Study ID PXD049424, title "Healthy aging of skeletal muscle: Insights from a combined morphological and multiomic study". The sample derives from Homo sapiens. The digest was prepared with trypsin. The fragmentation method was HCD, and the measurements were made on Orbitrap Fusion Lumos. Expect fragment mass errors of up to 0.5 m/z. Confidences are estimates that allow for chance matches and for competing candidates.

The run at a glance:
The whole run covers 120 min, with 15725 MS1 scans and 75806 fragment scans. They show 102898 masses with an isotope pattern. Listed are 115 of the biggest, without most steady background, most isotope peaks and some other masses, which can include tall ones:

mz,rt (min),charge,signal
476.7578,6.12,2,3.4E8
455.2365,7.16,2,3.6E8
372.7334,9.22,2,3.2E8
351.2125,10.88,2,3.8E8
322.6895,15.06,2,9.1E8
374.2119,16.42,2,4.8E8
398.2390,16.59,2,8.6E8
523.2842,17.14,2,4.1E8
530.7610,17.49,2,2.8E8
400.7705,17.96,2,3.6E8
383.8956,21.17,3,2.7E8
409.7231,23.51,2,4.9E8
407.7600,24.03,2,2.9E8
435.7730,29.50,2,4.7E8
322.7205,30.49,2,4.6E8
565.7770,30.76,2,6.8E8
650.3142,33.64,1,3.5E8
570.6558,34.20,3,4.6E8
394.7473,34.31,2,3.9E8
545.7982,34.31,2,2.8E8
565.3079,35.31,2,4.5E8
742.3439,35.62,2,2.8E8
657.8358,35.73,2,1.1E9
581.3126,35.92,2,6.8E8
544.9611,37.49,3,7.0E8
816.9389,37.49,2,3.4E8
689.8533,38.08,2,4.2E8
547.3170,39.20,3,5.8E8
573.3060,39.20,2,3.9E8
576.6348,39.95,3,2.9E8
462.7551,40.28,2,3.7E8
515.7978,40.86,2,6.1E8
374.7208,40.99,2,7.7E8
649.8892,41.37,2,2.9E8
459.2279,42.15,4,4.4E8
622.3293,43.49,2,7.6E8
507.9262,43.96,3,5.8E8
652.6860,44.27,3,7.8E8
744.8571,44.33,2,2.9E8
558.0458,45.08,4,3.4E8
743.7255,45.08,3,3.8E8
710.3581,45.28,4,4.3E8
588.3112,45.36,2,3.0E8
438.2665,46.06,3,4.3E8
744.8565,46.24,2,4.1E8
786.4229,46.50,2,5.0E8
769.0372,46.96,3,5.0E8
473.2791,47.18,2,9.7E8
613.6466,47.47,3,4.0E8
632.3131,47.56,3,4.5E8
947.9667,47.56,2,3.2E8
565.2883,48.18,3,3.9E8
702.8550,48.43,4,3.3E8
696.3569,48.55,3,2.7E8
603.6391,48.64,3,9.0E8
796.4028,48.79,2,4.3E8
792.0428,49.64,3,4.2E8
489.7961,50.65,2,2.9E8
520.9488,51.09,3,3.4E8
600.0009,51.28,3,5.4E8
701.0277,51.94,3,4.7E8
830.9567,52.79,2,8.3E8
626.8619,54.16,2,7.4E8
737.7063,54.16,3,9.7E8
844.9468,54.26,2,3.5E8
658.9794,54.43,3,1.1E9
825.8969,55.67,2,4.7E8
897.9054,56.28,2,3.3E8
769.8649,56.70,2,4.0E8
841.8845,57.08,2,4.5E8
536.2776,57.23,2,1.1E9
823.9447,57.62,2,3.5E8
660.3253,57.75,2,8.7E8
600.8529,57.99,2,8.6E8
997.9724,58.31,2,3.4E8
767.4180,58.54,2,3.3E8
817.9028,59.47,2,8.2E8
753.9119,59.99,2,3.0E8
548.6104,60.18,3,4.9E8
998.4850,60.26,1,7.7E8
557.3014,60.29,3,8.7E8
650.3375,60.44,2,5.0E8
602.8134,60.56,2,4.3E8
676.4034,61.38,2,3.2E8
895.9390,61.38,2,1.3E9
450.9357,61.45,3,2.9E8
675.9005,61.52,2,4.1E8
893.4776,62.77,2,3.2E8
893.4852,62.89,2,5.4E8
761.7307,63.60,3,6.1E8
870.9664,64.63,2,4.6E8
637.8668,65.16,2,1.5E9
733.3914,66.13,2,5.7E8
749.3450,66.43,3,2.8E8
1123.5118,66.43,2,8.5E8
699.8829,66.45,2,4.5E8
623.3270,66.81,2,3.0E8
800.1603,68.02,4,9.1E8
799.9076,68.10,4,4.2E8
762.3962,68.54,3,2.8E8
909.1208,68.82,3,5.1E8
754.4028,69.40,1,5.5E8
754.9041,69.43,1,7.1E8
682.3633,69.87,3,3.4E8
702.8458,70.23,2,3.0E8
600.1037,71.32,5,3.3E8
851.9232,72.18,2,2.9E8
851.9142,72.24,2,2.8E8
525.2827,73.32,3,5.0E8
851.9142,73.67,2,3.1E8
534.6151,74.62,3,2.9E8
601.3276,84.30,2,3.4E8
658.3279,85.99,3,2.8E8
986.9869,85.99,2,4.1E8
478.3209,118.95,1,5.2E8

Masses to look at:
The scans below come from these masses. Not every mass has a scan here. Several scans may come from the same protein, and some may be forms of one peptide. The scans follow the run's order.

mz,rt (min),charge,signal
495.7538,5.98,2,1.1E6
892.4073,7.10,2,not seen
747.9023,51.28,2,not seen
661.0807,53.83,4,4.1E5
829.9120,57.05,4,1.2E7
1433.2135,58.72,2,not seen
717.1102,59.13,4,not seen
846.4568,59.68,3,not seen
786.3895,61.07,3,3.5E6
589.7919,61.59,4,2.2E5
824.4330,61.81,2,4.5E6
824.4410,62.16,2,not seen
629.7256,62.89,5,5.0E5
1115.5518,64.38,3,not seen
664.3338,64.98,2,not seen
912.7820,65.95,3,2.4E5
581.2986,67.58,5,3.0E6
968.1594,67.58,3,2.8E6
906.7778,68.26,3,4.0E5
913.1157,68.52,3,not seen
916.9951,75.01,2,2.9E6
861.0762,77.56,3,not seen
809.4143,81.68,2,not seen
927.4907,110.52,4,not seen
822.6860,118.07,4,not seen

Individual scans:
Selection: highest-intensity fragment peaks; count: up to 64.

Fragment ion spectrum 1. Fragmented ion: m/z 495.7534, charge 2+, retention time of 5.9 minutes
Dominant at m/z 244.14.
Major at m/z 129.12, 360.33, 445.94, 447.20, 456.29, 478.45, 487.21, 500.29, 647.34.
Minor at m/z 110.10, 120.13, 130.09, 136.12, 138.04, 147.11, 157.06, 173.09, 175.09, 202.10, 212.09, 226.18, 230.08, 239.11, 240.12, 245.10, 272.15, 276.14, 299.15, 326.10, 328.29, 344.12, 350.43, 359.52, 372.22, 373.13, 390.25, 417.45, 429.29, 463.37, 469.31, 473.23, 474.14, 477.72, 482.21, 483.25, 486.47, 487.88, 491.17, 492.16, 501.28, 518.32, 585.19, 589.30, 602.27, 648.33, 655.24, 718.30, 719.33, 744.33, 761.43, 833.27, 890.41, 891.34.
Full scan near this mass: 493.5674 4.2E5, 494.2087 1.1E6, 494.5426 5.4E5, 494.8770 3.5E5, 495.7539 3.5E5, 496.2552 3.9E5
ID: [Formyl]-SNNFQKPK
Probability correct: 0.85
From: Myosin-1 (MYH1, P12882) (or a close relative)
Fragment assignments: y1+ (147.11), y2+ (244.14), y3+ (372.22), y4+ (500.29), y5+ (647.34), y6+ (761.43), b2+ (230.08), b3+ (344.12), b4+ (491.17), y1-H2O+ (129.12), y2-H2O+ (226.18), y4-H2O+ (482.21), y4-NH3+ (483.25), b2-H2O+ (212.09), b3-H2O+ (326.10), b4-H2O+ (473.23), b5-NH3+ (602.27), a2+ (202.10), a6+ (719.33), imm(F) (120.13), b4+ isotope (492.16), y5+ isotope (648.33)

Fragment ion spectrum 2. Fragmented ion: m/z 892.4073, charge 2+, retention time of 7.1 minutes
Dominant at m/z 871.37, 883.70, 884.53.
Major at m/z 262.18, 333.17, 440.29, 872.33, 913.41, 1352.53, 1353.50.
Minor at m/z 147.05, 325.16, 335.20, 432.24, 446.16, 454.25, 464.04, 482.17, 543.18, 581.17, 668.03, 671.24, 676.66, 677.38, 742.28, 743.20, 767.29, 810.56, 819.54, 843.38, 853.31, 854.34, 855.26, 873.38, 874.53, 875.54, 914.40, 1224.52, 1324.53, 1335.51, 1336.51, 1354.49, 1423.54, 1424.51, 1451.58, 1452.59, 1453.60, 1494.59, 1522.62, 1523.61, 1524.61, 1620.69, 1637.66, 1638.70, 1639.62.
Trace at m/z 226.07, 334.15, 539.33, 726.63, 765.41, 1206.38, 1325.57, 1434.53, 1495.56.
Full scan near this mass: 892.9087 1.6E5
ID: QREEQAEPD[Dehydrated]GTEVADK
Probability correct: 0.55
Other possibilities: QREEQAEPDGT[Dehydrated]EVADK, 0.25; QREEQAEPDGTE[Dehydrated]VADK, 0.05
From: Myosin-1 (MYH1, P12882) (or a close relative)
Fragment assignments (first sequence): y1+ (147.05), y2+ (262.18), y3+ (333.17), y4+ (432.24), y9+ (913.41), b4+ (543.18), b5+ (671.24), b6+ (742.28), b7+ (871.37), b12+ (1352.53), b13+ (1451.58), b14+ (1522.62), b15+ (1637.66), y12-NH3+ (1224.52), y15-NH3+ (1638.70), b7-H2O+ (853.31), b7-NH3+ (854.34), b11-NH3+ (1206.38), b12-NH3+ (1335.51), b13-NH3+ (1434.53), b15-NH3+ (1620.69), a7+ (843.38), a12+ (1324.53), a13+ (1423.54), a14+ (1494.59), parent-H2O++ (883.70), b7-NH3+ isotope (855.26), b7+ isotope (872.33), y9+ isotope (914.40), b12-NH3+ isotope (1336.51), b12+ isotope (1353.50), y15-NH3+ isotope (1639.62)

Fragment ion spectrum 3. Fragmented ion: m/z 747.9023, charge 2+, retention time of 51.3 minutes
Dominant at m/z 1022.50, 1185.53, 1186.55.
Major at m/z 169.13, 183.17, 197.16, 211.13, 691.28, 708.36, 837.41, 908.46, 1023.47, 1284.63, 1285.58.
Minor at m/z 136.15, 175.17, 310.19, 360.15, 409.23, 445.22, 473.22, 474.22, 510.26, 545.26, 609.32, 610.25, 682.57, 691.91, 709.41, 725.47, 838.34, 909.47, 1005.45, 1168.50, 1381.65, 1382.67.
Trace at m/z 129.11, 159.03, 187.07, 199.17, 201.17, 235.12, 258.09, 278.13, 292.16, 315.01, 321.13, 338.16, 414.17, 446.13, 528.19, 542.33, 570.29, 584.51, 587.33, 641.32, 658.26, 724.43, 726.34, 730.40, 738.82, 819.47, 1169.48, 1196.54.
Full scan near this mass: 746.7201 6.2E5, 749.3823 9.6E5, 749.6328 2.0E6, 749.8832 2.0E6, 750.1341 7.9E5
ID: LPVYNAEVVTAYR
Probability correct: 0.99
From: Myosin-1 (MYH1, P12882)
Fragment assignments: y1+ (175.17), y2+ (338.16), y3+ (409.23), y4+ (510.26), y5+ (609.32), y6+ (708.36), y7+ (837.41), y8+ (908.46), y9+ (1022.50), y10+ (1185.53), y11+ (1284.63), y12+ (1381.65), b2+ (211.13), b3+ (310.19), b4+ (473.22), b5+ (587.33), b6+ (658.26), y2-NH3+ (321.13), y7-H2O+ (819.47), y9-NH3+ (1005.45), y10-NH3+ (1168.50), b3-H2O+ (292.16), b5-NH3+ (570.29), b6-NH3+ (641.32), a2+ (183.17), a4+ (445.22), y12++ or y6-NH3+ (691.28), imm(Y) (136.15), y5+ isotope (610.25), y6+ isotope (709.41), y7+ isotope (838.34), y8+ isotope (909.47), y9+ isotope (1023.47), y10-NH3+ isotope (1169.48), y10+ isotope (1186.55), y11+ isotope (1285.58), y12+ isotope (1382.67)

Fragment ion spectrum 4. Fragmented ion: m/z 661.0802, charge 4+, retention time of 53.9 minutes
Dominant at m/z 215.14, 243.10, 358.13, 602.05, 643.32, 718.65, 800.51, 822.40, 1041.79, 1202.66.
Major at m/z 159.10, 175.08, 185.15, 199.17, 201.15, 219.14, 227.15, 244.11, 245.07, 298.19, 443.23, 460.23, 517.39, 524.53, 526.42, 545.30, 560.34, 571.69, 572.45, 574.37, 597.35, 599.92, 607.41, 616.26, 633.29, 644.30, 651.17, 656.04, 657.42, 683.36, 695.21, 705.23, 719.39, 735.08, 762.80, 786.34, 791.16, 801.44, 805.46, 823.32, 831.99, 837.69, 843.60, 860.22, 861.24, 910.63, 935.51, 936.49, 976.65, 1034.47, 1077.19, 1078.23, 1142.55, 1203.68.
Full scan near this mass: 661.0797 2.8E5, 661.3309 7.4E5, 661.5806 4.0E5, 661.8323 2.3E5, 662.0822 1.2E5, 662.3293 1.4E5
ID: IEDMAMMTHLHEPAVLYNLKER
Probability correct: 0.99
From: Myosin-1 (MYH1, P12882) (or a close relative)
Fragment assignments: y1+ (175.08), y4+ (545.30), y6+ (822.40), y7+ (935.51), y8+ (1034.47), y10+ (1202.66), y12++ (735.08), y14++ (860.22), y16+++ (651.17), y17++ (1041.79), y18++ (1077.19), y18+++ (718.65), y19++ (1142.55), y20+++ (800.51), y21+++ (843.60), b2+ (243.10), b3+ (358.13), b5+ (560.34), b11++ (656.04), y6-NH3+ (805.46), a2+ (215.14), y15+++ or b16+++ (607.41), y15++ or b16++ (910.63), y7+ isotope (936.49), y10+ isotope (1203.68)

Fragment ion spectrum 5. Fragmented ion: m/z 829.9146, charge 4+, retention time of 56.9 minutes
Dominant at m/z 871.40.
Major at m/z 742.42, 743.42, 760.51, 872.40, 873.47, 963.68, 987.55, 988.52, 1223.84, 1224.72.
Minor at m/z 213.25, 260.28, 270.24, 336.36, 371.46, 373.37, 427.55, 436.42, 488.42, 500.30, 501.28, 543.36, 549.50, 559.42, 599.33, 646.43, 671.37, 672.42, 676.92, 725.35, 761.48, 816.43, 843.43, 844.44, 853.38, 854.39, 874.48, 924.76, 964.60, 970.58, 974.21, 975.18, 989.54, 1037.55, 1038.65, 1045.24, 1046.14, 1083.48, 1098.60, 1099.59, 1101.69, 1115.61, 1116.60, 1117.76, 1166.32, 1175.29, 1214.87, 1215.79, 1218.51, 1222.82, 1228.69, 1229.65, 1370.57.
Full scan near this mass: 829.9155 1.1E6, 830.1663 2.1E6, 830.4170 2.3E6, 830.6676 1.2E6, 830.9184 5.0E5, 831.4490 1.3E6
ID: QREEQAEPDGTEVADKAAYLQNLNSADLLK
Probability correct: 0.99
From: Myosin-1 (MYH1, P12882)
Fragment assignments: y2+ (260.28), y3+ (373.37), y4+ (488.42), y5+ (559.42), y6+ (646.43), y7+ (760.51), y9+ (987.55), y10+ (1115.61), y11+ (1228.69), y17++ (924.76), y18++ (974.21), y19++ (1038.65), y21++ (1117.76), y22++ (1175.29), y23++ (1223.84), y23+++ (816.43), b4+ (543.36), b5+ (671.37), b5++ (336.36), b6+ (742.42), b7+ (871.40), b7++ (436.42), b9+ (1083.48), b12+ (1370.57), b18++ (963.68), b19++ (1045.24), b20++ (1101.69), b22++ (1222.82), y9-NH3+ (970.58), y10-NH3+ (1098.60), b6-NH3+ (725.35), b7-NH3+ (854.39), a7+ (843.43), b7-H2O+ or b23+++ (853.38), b5+ isotope (672.42), y7+ isotope (761.48), b7+ isotope (872.40), y9+ isotope (988.52), y10-NH3+ isotope (1099.59), y10+ isotope (1116.60), y11+ isotope (1229.65)

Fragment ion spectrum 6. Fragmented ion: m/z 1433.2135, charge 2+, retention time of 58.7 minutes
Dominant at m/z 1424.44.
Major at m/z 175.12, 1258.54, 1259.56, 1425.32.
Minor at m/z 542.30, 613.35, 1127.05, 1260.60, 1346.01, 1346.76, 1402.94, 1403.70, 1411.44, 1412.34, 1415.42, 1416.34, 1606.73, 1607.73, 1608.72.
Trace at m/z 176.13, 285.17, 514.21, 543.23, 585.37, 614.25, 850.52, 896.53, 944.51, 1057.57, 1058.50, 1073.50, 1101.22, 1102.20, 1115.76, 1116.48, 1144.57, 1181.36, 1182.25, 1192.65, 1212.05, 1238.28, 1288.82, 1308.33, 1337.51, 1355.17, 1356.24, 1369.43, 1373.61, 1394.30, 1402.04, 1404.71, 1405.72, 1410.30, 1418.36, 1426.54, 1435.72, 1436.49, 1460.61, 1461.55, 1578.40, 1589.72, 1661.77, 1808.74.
ID: KRQEAPPHIFSISDNAYQFMLTDR selected as M+1
Probability correct: 0.65
Other possibilities: KRQEAPPHIFSISDN[Deamidated]AYQFMLTDR, 0.30
From: Myosin-1 (MYH1, P12882) (or a close relative)
Fragment assignments (first sequence): y1+ (175.12), y8+ (1073.50), y9+ (1144.57), y10+ (1258.54), y11+ (1373.61), b2+ (285.17), b4+ (542.30), b5+ (613.35), b8+ (944.51), b9+ (1057.57), b14+ (1606.73), b19++ (1115.76), b23++ (1346.01), a5+ (585.37), b4+ isotope (543.23), b5+ isotope (614.25), y10+ isotope (1259.56), b14+ isotope (1607.73)

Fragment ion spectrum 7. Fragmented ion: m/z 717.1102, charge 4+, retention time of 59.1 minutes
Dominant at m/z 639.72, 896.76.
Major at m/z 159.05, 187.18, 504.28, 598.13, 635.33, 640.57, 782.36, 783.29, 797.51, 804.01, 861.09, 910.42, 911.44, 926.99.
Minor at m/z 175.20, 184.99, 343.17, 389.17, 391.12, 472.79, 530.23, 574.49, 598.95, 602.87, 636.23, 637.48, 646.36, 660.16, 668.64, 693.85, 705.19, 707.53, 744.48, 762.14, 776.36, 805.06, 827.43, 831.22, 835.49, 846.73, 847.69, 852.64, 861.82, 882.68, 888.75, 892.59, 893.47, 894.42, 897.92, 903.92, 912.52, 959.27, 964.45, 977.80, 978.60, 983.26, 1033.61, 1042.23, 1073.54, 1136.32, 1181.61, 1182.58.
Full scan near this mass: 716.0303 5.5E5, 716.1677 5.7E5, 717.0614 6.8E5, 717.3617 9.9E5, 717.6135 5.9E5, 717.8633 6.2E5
ID: KRQEAPPHIFSISDNAYQFMLTDR selected as M+1
Probability correct: 0.90
From: Myosin-1 (MYH1, P12882) (or a close relative)
Fragment assignments: y1+ (175.20), y3+ (391.12), y4+ (504.28), y5+ (635.33), y6+ (782.36), y7+ (910.42), y8+ (1073.54), y14++ (831.22), b8++ (472.79), b10++ (602.87), b11++ (646.36), b14++ (804.01), b15++ (861.09), b16++ (896.76), b18++ (1042.23), b12-H2O++ (693.85), y5+ isotope (636.23), y6+ isotope (783.29), y7+ isotope (911.44)

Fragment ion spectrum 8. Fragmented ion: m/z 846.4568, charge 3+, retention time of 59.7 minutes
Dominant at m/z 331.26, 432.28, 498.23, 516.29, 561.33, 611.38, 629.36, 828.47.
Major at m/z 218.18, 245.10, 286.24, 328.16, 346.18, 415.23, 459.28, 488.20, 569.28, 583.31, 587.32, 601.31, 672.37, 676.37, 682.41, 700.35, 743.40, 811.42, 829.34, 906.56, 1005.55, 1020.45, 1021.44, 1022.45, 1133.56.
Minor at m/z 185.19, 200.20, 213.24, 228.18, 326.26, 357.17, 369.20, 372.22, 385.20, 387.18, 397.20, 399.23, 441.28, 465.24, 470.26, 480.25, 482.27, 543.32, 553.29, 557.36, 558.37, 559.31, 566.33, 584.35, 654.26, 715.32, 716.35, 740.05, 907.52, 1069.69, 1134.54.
ID: VGNEYVTKGQTVQQVYNAVGALAK
Probability correct: 0.90
From: Myosin-1 (MYH1, P12882) (or a close relative)
Fragment assignments: y2+ (218.18), y3+ (331.26), y5+ (459.28), y6+ (558.37), y7+ (629.36), y8+ (743.40), y9+ (906.56), y10+ (1005.55), y11+ (1133.56), y20++ (1069.69), y2-H2O+ (200.20), y5-H2O+ (441.28), y7-H2O+ (611.38), a4+ or y8++ (372.22), y9+ isotope (907.52), y11+ isotope (1134.54)

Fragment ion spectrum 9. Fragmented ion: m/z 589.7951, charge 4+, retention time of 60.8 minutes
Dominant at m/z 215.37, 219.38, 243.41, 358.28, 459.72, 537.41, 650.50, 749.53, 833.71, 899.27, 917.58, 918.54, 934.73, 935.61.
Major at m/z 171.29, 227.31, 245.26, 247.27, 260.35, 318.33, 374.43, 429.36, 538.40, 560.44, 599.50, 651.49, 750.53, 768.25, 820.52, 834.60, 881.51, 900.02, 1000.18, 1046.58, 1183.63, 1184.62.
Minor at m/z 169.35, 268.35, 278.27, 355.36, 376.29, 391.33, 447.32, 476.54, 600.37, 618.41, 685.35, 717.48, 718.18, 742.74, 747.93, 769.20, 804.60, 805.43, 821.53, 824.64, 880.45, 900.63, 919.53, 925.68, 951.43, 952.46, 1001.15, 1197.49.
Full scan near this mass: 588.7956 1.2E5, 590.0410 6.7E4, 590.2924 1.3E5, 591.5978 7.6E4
Compared with scan 4, this peptide measures about 285.14 Da lighter. The peaks in common include scan 4's b2+, b3+ and b5+. Shifted by that mass: scan 4's y4+ to 260.35 (y2+ here), y6+ to 537.41 (y4+ here), y7+ to 650.50 (y5+ here), y8+ to 749.53 (y6+ here), y10+ to 917.58 (y8+ here).
ID: IEDMAMMTHLHEPAVLYNLK
Probability correct: 0.99
From: Myosin-1 (MYH1, P12882) (or a close relative)
Fragment assignments: y2+ (260.35), y3+ (374.43), y4+ (537.41), y5+ (650.50), y6+ (749.53), y7+ (820.52), y8+ (917.58), y8++ (459.72), y9+ (1046.58), y10+ (1183.63), y12++ (717.48), y13++ (768.25), y14++ (833.71), y15++ (899.27), y16++ (934.73), y17++ (1000.18), b2+ (243.41), b3+ (358.28), b5+ (560.44), b14++ (804.60), y8-NH3+ (900.63), y14-H2O++ (824.64), y16-H2O++ (925.68), a2+ (215.37), y4+ isotope (538.40), y5+ isotope (651.49), y6+ isotope (750.53), y7+ isotope (821.53), y8+ isotope (918.54), y10+ isotope (1184.62)

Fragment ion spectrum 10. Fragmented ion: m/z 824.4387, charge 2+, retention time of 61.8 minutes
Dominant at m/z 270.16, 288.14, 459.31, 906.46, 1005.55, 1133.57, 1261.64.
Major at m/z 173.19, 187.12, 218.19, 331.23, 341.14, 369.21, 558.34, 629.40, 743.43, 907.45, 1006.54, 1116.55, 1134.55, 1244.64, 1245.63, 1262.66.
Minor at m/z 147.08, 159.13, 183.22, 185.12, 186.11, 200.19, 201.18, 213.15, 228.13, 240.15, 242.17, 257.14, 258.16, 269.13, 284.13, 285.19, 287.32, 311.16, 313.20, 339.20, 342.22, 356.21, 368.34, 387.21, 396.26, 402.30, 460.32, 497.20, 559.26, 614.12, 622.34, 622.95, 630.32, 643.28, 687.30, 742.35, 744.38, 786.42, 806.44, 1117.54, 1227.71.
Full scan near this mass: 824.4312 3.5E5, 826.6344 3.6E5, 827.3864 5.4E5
Relative to scan 8, the neutral mass is about 889.49 Da lighter. Recurring here: that scan's y3+, y5+, y6+, y7+, y8+, y9+, y10+ and y11+.
ID: GQ[Deamidated]TVQQVYNAVGALAK
Probability correct: 0.95
From: Myosin-1 (MYH1, P12882) (or a close relative)
Fragment assignments: y1+ (147.08), y2+ (218.19), y3+ (331.23), y4+ (402.30), y5+ (459.31), y6+ (558.34), y7+ (629.40), y8+ (743.43), y9+ (906.46), y10+ (1005.55), y11+ (1133.57), y12+ (1261.64), b2+ (187.12), b3+ (288.14), b4+ (387.21), b6+ (643.28), b7+ (742.35), y2-H2O+ (200.19), y3-H2O+ (313.20), y11-NH3+ (1116.55), y12-NH3+ (1244.64), b3-H2O+ (270.16), b4-H2O+ (369.21), b5-H2O+ (497.20), a2+ (159.13), y5+ isotope (460.32), y7+ isotope (630.32), y8+ isotope (744.38), y9+ isotope (907.45), y10+ isotope (1006.54), y11-NH3+ isotope (1117.54), y11+ isotope (1134.55), y12-NH3+ isotope (1245.63), y12+ isotope (1262.66)

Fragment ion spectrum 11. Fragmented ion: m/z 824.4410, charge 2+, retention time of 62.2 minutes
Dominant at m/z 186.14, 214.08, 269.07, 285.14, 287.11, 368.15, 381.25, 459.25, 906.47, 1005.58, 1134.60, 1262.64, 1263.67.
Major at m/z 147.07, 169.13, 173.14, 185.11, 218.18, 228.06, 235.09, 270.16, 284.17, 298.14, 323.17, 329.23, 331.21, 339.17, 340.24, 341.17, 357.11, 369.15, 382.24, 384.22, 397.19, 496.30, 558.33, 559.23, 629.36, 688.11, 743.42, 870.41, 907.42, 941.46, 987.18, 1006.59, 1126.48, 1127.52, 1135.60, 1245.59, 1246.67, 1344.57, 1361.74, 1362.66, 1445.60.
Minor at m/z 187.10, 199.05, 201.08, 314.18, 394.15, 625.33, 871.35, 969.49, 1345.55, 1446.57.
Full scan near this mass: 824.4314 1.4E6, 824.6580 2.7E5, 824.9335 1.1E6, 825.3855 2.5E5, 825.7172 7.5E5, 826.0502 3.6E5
The same precursor as scan 10 and at about the same time. A modification may sit on another residue here, which would move the fragments between the two sites. Recurring here: scan 10's y2+, y3+, y5+, y6+, y7+, y8+, y9+ and y10+.
ID: GQTVQQ[Deamidated]VYNAVGALAK
Probability correct: 0.95
From: Myosin-1 (MYH1, P12882) (or a close relative)
Fragment assignments: y1+ (147.07), y2+ (218.18), y3+ (331.21), y5+ (459.25), y6+ (558.33), y7+ (629.36), y8+ (743.42), y9+ (906.47), y10+ (1005.58), y11+ (1134.60), y12+ (1262.64), y13+ (1361.74), b2+ (186.14), b3+ (287.11), y2-NH3+ (201.08), y3-NH3+ (314.18), y4-H2O+ (384.22), b2-NH3+ (169.13), b3-H2O+ (269.07), b4-H2O+ (368.15), b5-H2O+ (496.30), b6-H2O+ (625.33), y9+ isotope (907.42), y10+ isotope (1006.59), y11+ isotope (1135.60), y12+ isotope (1263.67), y13+ isotope (1362.66)

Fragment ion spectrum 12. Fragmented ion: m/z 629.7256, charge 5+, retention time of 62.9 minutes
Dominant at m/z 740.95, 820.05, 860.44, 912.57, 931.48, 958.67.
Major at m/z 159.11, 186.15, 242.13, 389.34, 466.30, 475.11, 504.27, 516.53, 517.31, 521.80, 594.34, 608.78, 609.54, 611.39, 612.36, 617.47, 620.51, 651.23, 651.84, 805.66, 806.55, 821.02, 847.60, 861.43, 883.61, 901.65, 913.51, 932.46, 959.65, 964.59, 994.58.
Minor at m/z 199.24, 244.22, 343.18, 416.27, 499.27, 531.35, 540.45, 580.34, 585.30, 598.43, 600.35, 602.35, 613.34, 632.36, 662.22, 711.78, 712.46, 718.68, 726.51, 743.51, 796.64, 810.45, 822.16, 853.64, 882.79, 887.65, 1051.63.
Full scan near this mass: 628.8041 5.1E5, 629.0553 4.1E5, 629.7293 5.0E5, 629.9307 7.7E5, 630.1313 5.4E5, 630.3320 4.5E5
ID: GKPEAHFSLIHYAGTVDYNIAGWLDKNK
Probability correct: 0.99
From: Myosin-1 (MYH1, P12882)
Fragment assignments: y3+ (389.34), y4+ (504.27), y5+ (617.47), y7+ (860.44), y8+ (931.48), y15++ (847.60), y17++ (964.59), b2+ (186.15), b5++ (242.13), b6+ (620.51), b13++ (726.51), b15++ (805.66), b17++ (912.57), b17+++ (608.78), b6-H2O+ (602.35), b15-H2O++ (796.64), b5-NH3+ or y8++ (466.30), y5-NH3+ or b11-H2O++ (600.35), imm(W) (159.11), y7+ isotope (861.43), y8+ isotope (932.46)

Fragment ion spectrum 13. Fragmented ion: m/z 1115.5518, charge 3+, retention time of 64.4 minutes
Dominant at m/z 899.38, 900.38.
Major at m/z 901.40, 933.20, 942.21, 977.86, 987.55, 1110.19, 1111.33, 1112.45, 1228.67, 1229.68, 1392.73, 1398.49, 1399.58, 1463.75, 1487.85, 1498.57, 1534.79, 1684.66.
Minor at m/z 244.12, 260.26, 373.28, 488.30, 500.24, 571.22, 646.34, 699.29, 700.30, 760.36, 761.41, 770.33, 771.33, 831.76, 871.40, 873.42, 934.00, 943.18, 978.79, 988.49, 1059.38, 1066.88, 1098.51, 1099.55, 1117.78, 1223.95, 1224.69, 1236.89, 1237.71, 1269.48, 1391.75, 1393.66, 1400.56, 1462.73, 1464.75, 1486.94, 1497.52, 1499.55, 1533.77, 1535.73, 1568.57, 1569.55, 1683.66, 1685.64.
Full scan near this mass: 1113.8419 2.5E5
Relative to scan 5, this peptide measures about 28.00 Da heavier. Recurring here: scan 5's y3+, y4+, y6+, y7+, y9+, y11+, y21++ and y23++. Moved by the same mass: that scan's b4+ to 571.22, b5+ to 699.29, b6+ to 770.33, b7+ to 899.38, b9+ to 1111.33.
ID: [Formyl]-QREEQAEPDGTEVADKAAYLQNLNSADLLK
Probability correct: 0.90
From: Myosin-1 (MYH1, P12882)
Fragment assignments: y2+ (260.26), y3+ (373.28), y4+ (488.30), y6+ (646.34), y7+ (760.36), y8+ (873.42), y9+ (987.55), y11+ (1228.67), y12+ (1391.75), y13+ (1462.73), y14+ (1533.77), y15++ (831.76), y21++ (1117.78), y23++ (1223.95), b4+ (571.22), b5+ (699.29), b6+ (770.33), b7+ (899.38), b9+ (1111.33), b11+ (1269.48), b12+ (1398.49), b13+ (1497.52), b14+ (1568.57), b15+ (1683.66), b17++ (942.21), b18++ (977.86), b19++ (1059.38), b22++ (1236.89), b27++ (1486.94), b29+++ (1066.88), y10-NH3+ (1098.51), a7+ (871.40), y7+ isotope (761.41), b6+ isotope (771.33), b7+ isotope (900.38), y9+ isotope (988.49), b9+ isotope (1112.45), y12+ isotope (1392.73), b12+ isotope (1399.58), b14+ isotope (1569.55)

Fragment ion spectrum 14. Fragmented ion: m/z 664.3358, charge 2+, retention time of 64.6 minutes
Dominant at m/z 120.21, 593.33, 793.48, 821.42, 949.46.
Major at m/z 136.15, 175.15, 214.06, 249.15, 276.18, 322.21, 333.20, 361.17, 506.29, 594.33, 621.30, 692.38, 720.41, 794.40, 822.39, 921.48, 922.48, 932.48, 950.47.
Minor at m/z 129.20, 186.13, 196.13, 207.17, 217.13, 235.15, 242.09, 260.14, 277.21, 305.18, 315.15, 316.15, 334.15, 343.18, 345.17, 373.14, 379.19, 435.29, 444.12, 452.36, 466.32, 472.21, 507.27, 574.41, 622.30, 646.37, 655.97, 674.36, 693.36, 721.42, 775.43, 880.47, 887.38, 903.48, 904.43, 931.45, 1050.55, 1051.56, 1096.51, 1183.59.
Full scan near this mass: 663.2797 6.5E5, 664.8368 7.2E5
ID: GSSFQT[Formyl]VSALFR
Probability correct: 0.80
From: Myosin-1 (MYH1, P12882) (or a close relative), if the peptide is right
Fragment assignments: y1+ (175.15), y2+ (322.21), y3+ (435.29), y4+ (506.29), y5+ (593.33), y6+ (692.38), y7+ (821.42), y8+ (949.46), y9+ (1096.51), y10+ (1183.59), b4+ (379.19), y2-NH3+ (305.18), y6-H2O+ (674.36), y8-H2O+ (931.45), y8-NH3+ (932.48), b3-H2O+ (214.06), b4-H2O+ (361.17), imm(F) (120.21), y5+ isotope (594.33), y6+ isotope (693.36), y8+ isotope (950.47)

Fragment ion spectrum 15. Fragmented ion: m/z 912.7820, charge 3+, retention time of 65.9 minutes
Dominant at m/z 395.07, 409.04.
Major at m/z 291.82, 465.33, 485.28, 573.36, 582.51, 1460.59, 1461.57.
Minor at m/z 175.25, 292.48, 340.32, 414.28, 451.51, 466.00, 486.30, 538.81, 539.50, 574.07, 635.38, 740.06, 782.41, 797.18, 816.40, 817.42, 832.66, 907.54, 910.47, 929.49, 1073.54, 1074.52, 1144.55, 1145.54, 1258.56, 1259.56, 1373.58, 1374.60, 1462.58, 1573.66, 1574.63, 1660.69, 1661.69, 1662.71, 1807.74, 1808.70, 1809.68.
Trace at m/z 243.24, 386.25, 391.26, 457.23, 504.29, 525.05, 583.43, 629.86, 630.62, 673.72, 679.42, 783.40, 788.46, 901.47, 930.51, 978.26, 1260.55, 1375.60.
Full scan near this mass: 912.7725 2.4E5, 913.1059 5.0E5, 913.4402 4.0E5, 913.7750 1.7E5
ID: RQEAPPHIFSISDNAYQFMLTDR
Probability correct: 0.99
From: Myosin-1 (MYH1, P12882) (or a close relative)
Fragment assignments: y1+ (175.25), y3+ (391.26), y4+ (504.29), y5+ (635.38), y6+ (782.41), y7+ (910.47), y8+ (1073.54), y9+ (1144.55), y10+ (1258.56), y11+ (1373.58), y12+ (1460.59), y13+ (1573.66), y14+ (1660.69), y15+ (1807.74), b3+ (414.28), b4+ (485.28), b4++ (243.24), b5++ (291.82), b6+ (679.42), b6++ (340.32), b7+ (816.40), b7++ (409.04), b8+ (929.49), b8++ (465.33), b9++ (538.81), b13++ (740.06), b14++ (797.18), b15++ (832.66), b17++ (978.26), a3+ (386.25), a4+ (457.23), a8+ (901.47), b10++ or b5+ (582.51), b4+ isotope (486.30), y6+ isotope (783.40), b7+ isotope (817.42), b8+ isotope (930.51), y8+ isotope (1074.52), y10+ isotope (1259.56), y11+ isotope (1374.60), y12+ isotope (1461.57), y13+ isotope (1574.63), y14+ isotope (1661.69), y15+ isotope (1808.70)

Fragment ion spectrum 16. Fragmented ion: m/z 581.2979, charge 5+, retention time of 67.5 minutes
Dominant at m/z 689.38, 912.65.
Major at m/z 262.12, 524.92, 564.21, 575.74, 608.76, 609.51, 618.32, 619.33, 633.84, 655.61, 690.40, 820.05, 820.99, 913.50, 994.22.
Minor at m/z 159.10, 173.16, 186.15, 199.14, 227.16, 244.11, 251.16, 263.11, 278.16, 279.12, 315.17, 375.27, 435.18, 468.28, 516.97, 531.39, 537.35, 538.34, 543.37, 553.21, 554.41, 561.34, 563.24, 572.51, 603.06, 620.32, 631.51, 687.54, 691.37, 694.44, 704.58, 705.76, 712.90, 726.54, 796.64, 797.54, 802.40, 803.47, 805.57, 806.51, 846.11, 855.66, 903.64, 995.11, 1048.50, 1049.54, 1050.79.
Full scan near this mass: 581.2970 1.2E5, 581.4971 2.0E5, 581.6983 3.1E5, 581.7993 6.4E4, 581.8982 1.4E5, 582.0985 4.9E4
Compared with scan 12, the neutral mass is about 242.14 Da lighter. The peaks in common include that scan's b2+, b15++ and b17++. Moved by the same mass: scan 12's y4+ to 262.12 (y2+ here), y5+ to 375.27 (y3+ here), y7+ to 618.32 (y5+ here), y8+ to 689.38 (y6+ here).
ID: GKPEAHFSLIHYAGTVDYNIAGWLDK
Probability correct: 0.99
From: Myosin-1 (MYH1, P12882)
Fragment assignments: y2+ (262.12), y3+ (375.27), y4+ (561.34), y5+ (618.32), y6+ (689.38), y7+ (802.40), y19+++ (712.90), b2+ (186.15), b15++ (805.57), b17++ (912.65), b18++ (994.22), y2-H2O+ (244.11), y4-H2O+ (543.37), b15-H2O++ (796.64), b16-H2O++ (846.11), b17+++ or y16+++ (608.76), y13++ or b13++ (726.54), imm(W) (159.10), y5+ isotope (619.33), y6+ isotope (690.40), y7+ isotope (803.47)

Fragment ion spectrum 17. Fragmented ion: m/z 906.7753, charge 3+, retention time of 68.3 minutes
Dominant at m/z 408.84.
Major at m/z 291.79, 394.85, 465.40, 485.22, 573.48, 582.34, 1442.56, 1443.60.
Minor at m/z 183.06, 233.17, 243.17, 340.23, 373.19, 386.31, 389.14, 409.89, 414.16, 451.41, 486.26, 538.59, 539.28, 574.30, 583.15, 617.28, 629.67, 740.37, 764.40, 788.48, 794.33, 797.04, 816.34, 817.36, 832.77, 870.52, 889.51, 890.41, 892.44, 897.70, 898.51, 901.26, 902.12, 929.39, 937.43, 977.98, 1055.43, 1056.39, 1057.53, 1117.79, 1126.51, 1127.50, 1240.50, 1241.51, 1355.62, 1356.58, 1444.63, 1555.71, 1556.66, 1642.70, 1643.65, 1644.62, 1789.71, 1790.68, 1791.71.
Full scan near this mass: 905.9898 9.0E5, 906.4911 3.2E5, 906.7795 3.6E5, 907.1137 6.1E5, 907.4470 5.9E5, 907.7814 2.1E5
Against scan 15, this peptide measures about 18.02 Da lighter. Recurring here: that scan's b7++, b8+, b8++, b9++, b13++, b14++, b15++ and b17++. Shifted by that mass: that scan's y3+ to 373.19, y4+ to 486.26, y5+ to 617.28, y6+ to 764.40, y7+ to 892.44.
ID: RQEAPPHIFSISDNAYQFMLTD[Dehydrated]R
Probability correct: 0.60
Other possibilities: RQEAPPHIFSISDNAYQFMLT[Dehydrated]DR, 0.30
From: Myosin-1 (MYH1, P12882) (or a close relative)
Fragment assignments (first sequence): y3+ (373.19), y4+ (486.26), y5+ (617.28), y6+ (764.40), y7+ (892.44), y8+ (1055.43), y9+ (1126.51), y10+ (1240.50), y11+ (1355.62), y12+ (1442.56), y13+ (1555.71), y14+ (1642.70), y15+ (1789.71), y19++ (1117.79), b3+ (414.16), b4+ (485.22), b4++ (243.17), b5++ (291.79), b6++ (340.23), b7+ (816.34), b7++ (408.84), b8+ (929.39), b8++ (465.40), b9++ (539.28), b13++ (740.37), b14++ (797.04), b15++ (832.77), b17++ (977.98), b10-H2O++ (573.48), a3+ (386.31), b5+ or b10++ (582.34), y8+ isotope (1056.39), y10+ isotope (1241.51), y11+ isotope (1356.58), y12+ isotope (1443.60), y13+ isotope (1556.66), y14+ isotope (1643.65), y15+ isotope (1790.68)

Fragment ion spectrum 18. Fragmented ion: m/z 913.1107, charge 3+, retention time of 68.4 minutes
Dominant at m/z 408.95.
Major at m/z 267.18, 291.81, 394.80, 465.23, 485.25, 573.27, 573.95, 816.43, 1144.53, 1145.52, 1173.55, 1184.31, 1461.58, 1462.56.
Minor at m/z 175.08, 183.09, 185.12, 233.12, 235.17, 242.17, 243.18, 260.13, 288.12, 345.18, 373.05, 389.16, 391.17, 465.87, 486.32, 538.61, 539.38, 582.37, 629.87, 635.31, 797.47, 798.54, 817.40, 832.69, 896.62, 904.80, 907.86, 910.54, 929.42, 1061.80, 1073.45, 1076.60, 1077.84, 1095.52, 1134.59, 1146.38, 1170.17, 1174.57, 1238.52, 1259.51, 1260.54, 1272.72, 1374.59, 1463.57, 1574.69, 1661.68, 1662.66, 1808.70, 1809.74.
Compared with scan 15, this peptide measures about 0.99 Da heavier. The peaks in common include that scan's b8++, b14++, y1+, y3+, y5+, y7+, y8+ and y9+.
ID: RQEAPPHIFSISDN[Deamidated]AYQFMLTDR
Probability correct: 0.98
From: Myosin-1 (MYH1, P12882) (or a close relative)
Fragment assignments: y1+ (175.08), y3+ (391.17), y5+ (635.31), y7+ (910.54), y8+ (1073.45), y9+ (1144.53), y10+ (1259.51), y11+ (1374.59), y12+ (1461.58), y13+ (1574.69), y14+ (1661.68), y15+ (1808.70), y15++ (904.80), b4+ (485.25), b5++ (291.81), b7+ (816.43), b7++ (408.95), b8+ (929.42), b8++ (465.23), b9+ (1076.60), b14++ (797.47), b2-H2O+ (267.18), b11-H2O++ (629.87), b5+ or b10++ (582.37), b4+ isotope (486.32), b7+ isotope (817.40), y10+ isotope (1260.54), y12+ isotope (1462.56), y14+ isotope (1662.66), y15+ isotope (1809.74)

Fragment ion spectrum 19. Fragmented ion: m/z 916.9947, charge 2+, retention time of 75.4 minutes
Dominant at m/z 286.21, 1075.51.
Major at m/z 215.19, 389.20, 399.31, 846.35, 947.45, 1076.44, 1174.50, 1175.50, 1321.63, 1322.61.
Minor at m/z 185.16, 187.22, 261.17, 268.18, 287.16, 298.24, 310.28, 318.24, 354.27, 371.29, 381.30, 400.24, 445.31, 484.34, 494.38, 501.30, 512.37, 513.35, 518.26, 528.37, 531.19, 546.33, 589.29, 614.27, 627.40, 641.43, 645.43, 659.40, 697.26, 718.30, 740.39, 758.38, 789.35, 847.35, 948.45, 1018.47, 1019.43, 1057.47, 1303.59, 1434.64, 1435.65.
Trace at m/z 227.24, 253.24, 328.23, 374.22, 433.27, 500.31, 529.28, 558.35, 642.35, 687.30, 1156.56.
ID: TLALLFVGATGAEAEAGGGK
Probability correct: 0.99
From: Myosin-1 (MYH1, P12882)
Fragment assignments: y3+ (261.17), y4+ (318.24), y5+ (389.20), y6+ (518.26), y7+ (589.29), y8+ (718.30), y9+ (789.35), y10+ (846.35), y11+ (947.45), y12+ (1018.47), y13+ (1075.51), y14+ (1174.50), y15+ (1321.63), y16+ (1434.64), b2+ (215.19), b3+ (286.21), b4+ (399.31), b5+ (512.37), b6+ (659.40), b7+ (758.38), y6-H2O+ (500.31), y13-H2O+ (1057.47), y14-H2O+ (1156.56), y15-H2O+ (1303.59), b3-H2O+ (268.18), b4-H2O+ (381.30), b5-H2O+ (494.38), b6-H2O+ (641.43), b7-H2O+ (740.39), a2+ (187.22), a4+ (371.29), a5+ (484.34), b4+ isotope (400.24), y10+ isotope (847.35), y11+ isotope (948.45), y12+ isotope (1019.43), y13+ isotope (1076.44), y14+ isotope (1175.50), y15+ isotope (1322.61), y16+ isotope (1435.65)

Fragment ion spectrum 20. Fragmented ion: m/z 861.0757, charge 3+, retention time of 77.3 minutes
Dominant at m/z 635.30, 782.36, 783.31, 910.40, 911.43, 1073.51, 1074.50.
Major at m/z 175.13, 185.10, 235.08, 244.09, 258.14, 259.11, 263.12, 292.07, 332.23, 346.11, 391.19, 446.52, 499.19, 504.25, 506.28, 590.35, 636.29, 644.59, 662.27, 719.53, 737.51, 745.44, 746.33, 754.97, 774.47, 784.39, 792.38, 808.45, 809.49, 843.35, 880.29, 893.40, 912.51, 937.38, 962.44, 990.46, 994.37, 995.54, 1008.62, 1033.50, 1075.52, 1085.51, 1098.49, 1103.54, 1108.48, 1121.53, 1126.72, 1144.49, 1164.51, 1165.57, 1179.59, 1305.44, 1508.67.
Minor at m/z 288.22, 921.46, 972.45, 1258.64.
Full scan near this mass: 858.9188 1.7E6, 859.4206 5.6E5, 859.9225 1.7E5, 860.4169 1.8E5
Compared with scan 18, this peptide measures about 156.11 Da lighter. Recurring here: that scan's y1+, y3+, y5+, y7+, y8+ and y9+. Shifted by that mass, divided by the ion's charge: that scan's b14++ to 719.53 (b13++ here).
ID: Q[Deamidated]EAPPHIFSISDNAYQFMLTDR
Probability correct: 0.90
From: Myosin-1 (MYH1, P12882) (or a close relative)
Fragment assignments: y1+ (175.13), y3+ (391.19), y4+ (504.25), y5+ (635.30), y6+ (782.36), y7+ (910.40), y8+ (1073.51), y9+ (1144.49), y10+ (1258.64), y19++ (1126.72), b2+ (259.11), b7+ (774.47), b8+ (921.46), b10+ (1121.53), b12++ (662.27), b13++ (719.53), b14+ (1508.67), b14++ (754.97), b5-H2O+ (506.28), b9-H2O+ (990.46), b10-H2O+ (1103.54), y7-NH3+ or a8+ (893.40), y5+ isotope (636.29), y6+ isotope (783.31), y7+ isotope (911.43), y8+ isotope (1074.50)

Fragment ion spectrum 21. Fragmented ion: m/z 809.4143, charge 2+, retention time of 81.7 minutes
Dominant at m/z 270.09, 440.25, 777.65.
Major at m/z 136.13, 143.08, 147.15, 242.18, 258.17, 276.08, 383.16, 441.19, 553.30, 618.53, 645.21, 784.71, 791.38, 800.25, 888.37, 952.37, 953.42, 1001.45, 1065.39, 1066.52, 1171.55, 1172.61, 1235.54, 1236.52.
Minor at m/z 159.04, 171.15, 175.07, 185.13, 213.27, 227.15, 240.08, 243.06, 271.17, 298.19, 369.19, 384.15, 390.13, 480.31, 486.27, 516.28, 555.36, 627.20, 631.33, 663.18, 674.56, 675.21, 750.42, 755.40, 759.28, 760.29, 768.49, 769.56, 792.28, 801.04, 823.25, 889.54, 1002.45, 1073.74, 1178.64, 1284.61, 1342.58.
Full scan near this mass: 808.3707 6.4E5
ID: [Formyl]-AGLLGLLEEM[Oxidation]RDEK
Probability correct: 0.90
From: Myosin-1 (MYH1, P12882) (or a close relative)
Fragment assignments: y1+ (147.15), y2+ (276.08), y6+ (823.25), y7+ (952.37), y8+ (1065.39), y9+ (1178.64), y10+ (1235.54), y10++ (618.53), b3+ (270.09), b4+ (383.16), b5+ (440.25), b6+ (553.30), b12+ (1342.58), a3+ (242.18), parent-H2O++ (800.25), b4+ isotope (384.15), b5+ isotope (441.19), y8+ isotope (1066.52), y10+ isotope (1236.52)

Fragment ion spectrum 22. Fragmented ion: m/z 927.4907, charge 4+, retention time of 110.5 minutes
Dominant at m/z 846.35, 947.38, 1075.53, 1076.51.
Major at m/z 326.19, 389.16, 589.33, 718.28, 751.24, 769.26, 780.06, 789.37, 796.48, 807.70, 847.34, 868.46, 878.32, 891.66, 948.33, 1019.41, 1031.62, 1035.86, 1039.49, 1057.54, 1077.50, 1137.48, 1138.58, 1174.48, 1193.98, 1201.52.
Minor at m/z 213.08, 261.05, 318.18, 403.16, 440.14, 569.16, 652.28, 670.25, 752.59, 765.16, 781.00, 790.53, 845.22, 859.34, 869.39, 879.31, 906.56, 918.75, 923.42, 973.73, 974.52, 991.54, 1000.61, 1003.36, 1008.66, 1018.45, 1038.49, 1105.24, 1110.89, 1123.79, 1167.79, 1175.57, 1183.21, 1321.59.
Relative to scan 19, the neutral mass is about 1873.96 Da heavier. Shared peaks include scan 19's y8+, y9+, y10+, y11+, y12+, y13+, y14+ and y15+.
ID: DPLNETVVGLYQKSAMKTLALLFVGATGAEAEAGGGK
Probability correct: 0.99
From: Myosin-1 (MYH1, P12882)
Fragment assignments: y3+ (261.05), y4+ (318.18), y5+ (389.16), y7+ (589.33), y8+ (718.28), y9+ (789.37), y10+ (846.35), y11+ (947.38), y12+ (1018.45), y13+ (1075.53), y14+ (1174.48), y15+ (1321.59), b2+ (213.08), b3+ (326.19), b4+ (440.14), b5+ (569.16), b6+ (670.25), b7+ (769.26), b8+ (868.46), b10+ (1038.49), b11+ (1201.52), b21++ (1137.48), b6-H2O+ (652.28), y9+ isotope (790.53), y10+ isotope (847.34), b8+ isotope (869.39), y11+ isotope (948.33), y13+ isotope (1076.51), y14+ isotope (1175.57)

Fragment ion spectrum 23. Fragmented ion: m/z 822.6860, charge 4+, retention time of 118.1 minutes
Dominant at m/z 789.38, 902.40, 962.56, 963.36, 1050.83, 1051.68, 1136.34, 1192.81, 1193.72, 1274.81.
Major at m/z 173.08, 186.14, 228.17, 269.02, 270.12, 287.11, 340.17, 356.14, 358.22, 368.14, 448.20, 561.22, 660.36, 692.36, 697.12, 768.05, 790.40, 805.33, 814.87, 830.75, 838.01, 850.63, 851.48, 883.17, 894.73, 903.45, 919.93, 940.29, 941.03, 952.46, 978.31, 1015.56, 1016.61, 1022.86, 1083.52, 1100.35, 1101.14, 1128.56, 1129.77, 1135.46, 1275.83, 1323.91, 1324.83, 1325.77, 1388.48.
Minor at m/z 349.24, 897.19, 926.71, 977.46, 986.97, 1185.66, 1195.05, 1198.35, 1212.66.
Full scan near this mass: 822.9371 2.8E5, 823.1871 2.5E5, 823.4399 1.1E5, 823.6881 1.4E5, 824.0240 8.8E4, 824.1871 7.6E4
ID: GQTVQQVYNAVGALAKAVYDKMFLWMVTR
Probability correct: 0.98
From: Myosin-1 (MYH1, P12882)
Fragment assignments: y5+ (692.36), y6+ (805.33), y7+ (952.46), y8+ (1083.52), y13++ (830.75), y14++ (894.73), y16++ (986.97), y18++ (1050.83), y19++ (1100.35), y20++ (1135.46), y21++ (1192.81), y23++ (1323.91), y23+++ (883.17), b2+ (186.14), b3+ (287.11), b16++ (814.87), b17++ (850.63), b4-H2O+ (368.14)

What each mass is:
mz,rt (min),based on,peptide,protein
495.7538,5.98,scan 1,[Formyl]-SNNFQKPK,MYH1 (or a close relative)
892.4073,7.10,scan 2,QREEQAEPD[Dehydrated]GTEVADK (site uncertain),MYH1 (or a close relative)
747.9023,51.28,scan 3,LPVYNAEVVTAYR,MYH1
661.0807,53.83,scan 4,IEDMAMMTHLHEPAVLYNLKER,MYH1 (or a close relative)
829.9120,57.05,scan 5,QREEQAEPDGTEVADKAAYLQNLNSADLLK,MYH1
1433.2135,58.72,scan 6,KRQEAPPHIFSISDNAYQFMLTDR selected as M+1 (uncertain),MYH1 (or a close relative)
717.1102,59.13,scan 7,KRQEAPPHIFSISDNAYQFMLTDR selected as M+1,MYH1 (or a close relative)
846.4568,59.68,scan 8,VGNEYVTKGQTVQQVYNAVGALAK,MYH1 (or a close relative)
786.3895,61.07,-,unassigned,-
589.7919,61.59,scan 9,IEDMAMMTHLHEPAVLYNLK,MYH1 (or a close relative)
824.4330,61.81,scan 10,GQ[Deamidated]TVQQVYNAVGALAK,MYH1 (or a close relative)
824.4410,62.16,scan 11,GQTVQQ[Deamidated]VYNAVGALAK,MYH1 (or a close relative)
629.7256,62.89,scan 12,GKPEAHFSLIHYAGTVDYNIAGWLDKNK,MYH1
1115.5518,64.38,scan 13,[Formyl]-QREEQAEPDGTEVADKAAYLQNLNSADLLK,MYH1
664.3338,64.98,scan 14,GSSFQT[Formyl]VSALFR (uncertain),"MYH1 (or a close relative), if the peptide is right"
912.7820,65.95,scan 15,RQEAPPHIFSISDNAYQFMLTDR,MYH1 (or a close relative)
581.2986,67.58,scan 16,GKPEAHFSLIHYAGTVDYNIAGWLDK,MYH1
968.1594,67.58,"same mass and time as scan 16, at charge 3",GKPEAHFSLIHYAGTVDYNIAGWLDK,MYH1
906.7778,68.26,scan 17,RQEAPPHIFSISDNAYQFMLTD[Dehydrated]R (site uncertain),MYH1 (or a close relative)
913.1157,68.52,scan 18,RQEAPPHIFSISDN[Deamidated]AYQFMLTDR,MYH1 (or a close relative)
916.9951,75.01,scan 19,TLALLFVGATGAEAEAGGGK,MYH1
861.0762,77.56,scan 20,Q[Deamidated]EAPPHIFSISDNAYQFMLTDR,MYH1 (or a close relative)
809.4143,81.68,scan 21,[Formyl]-AGLLGLLEEM[Oxidation]RDEK,MYH1 (or a close relative)
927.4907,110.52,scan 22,DPLNETVVGLYQKSAMKTLALLFVGATGAEAEAGGGK,MYH1
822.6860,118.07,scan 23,GQTVQQVYNAVGALAKAVYDKMFLWMVTR,MYH1

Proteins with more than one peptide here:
- Scans 1, 2, 3, 4, 5, 6, 7, 8, 9, 10, 11, 12, 13, 15, 16, 17, 18, 19, 20, 21, 22 and 23: 17 peptides of Myosin-1 (MYH1, P12882). These scans cover residues 88-109, 132-144, 147-170, 371-400, 409-445, 563-570, 574-638 and 771-784 of its 1939 residues. 10 of the peptides could also come from a close relative. Scan 14 may belong here too.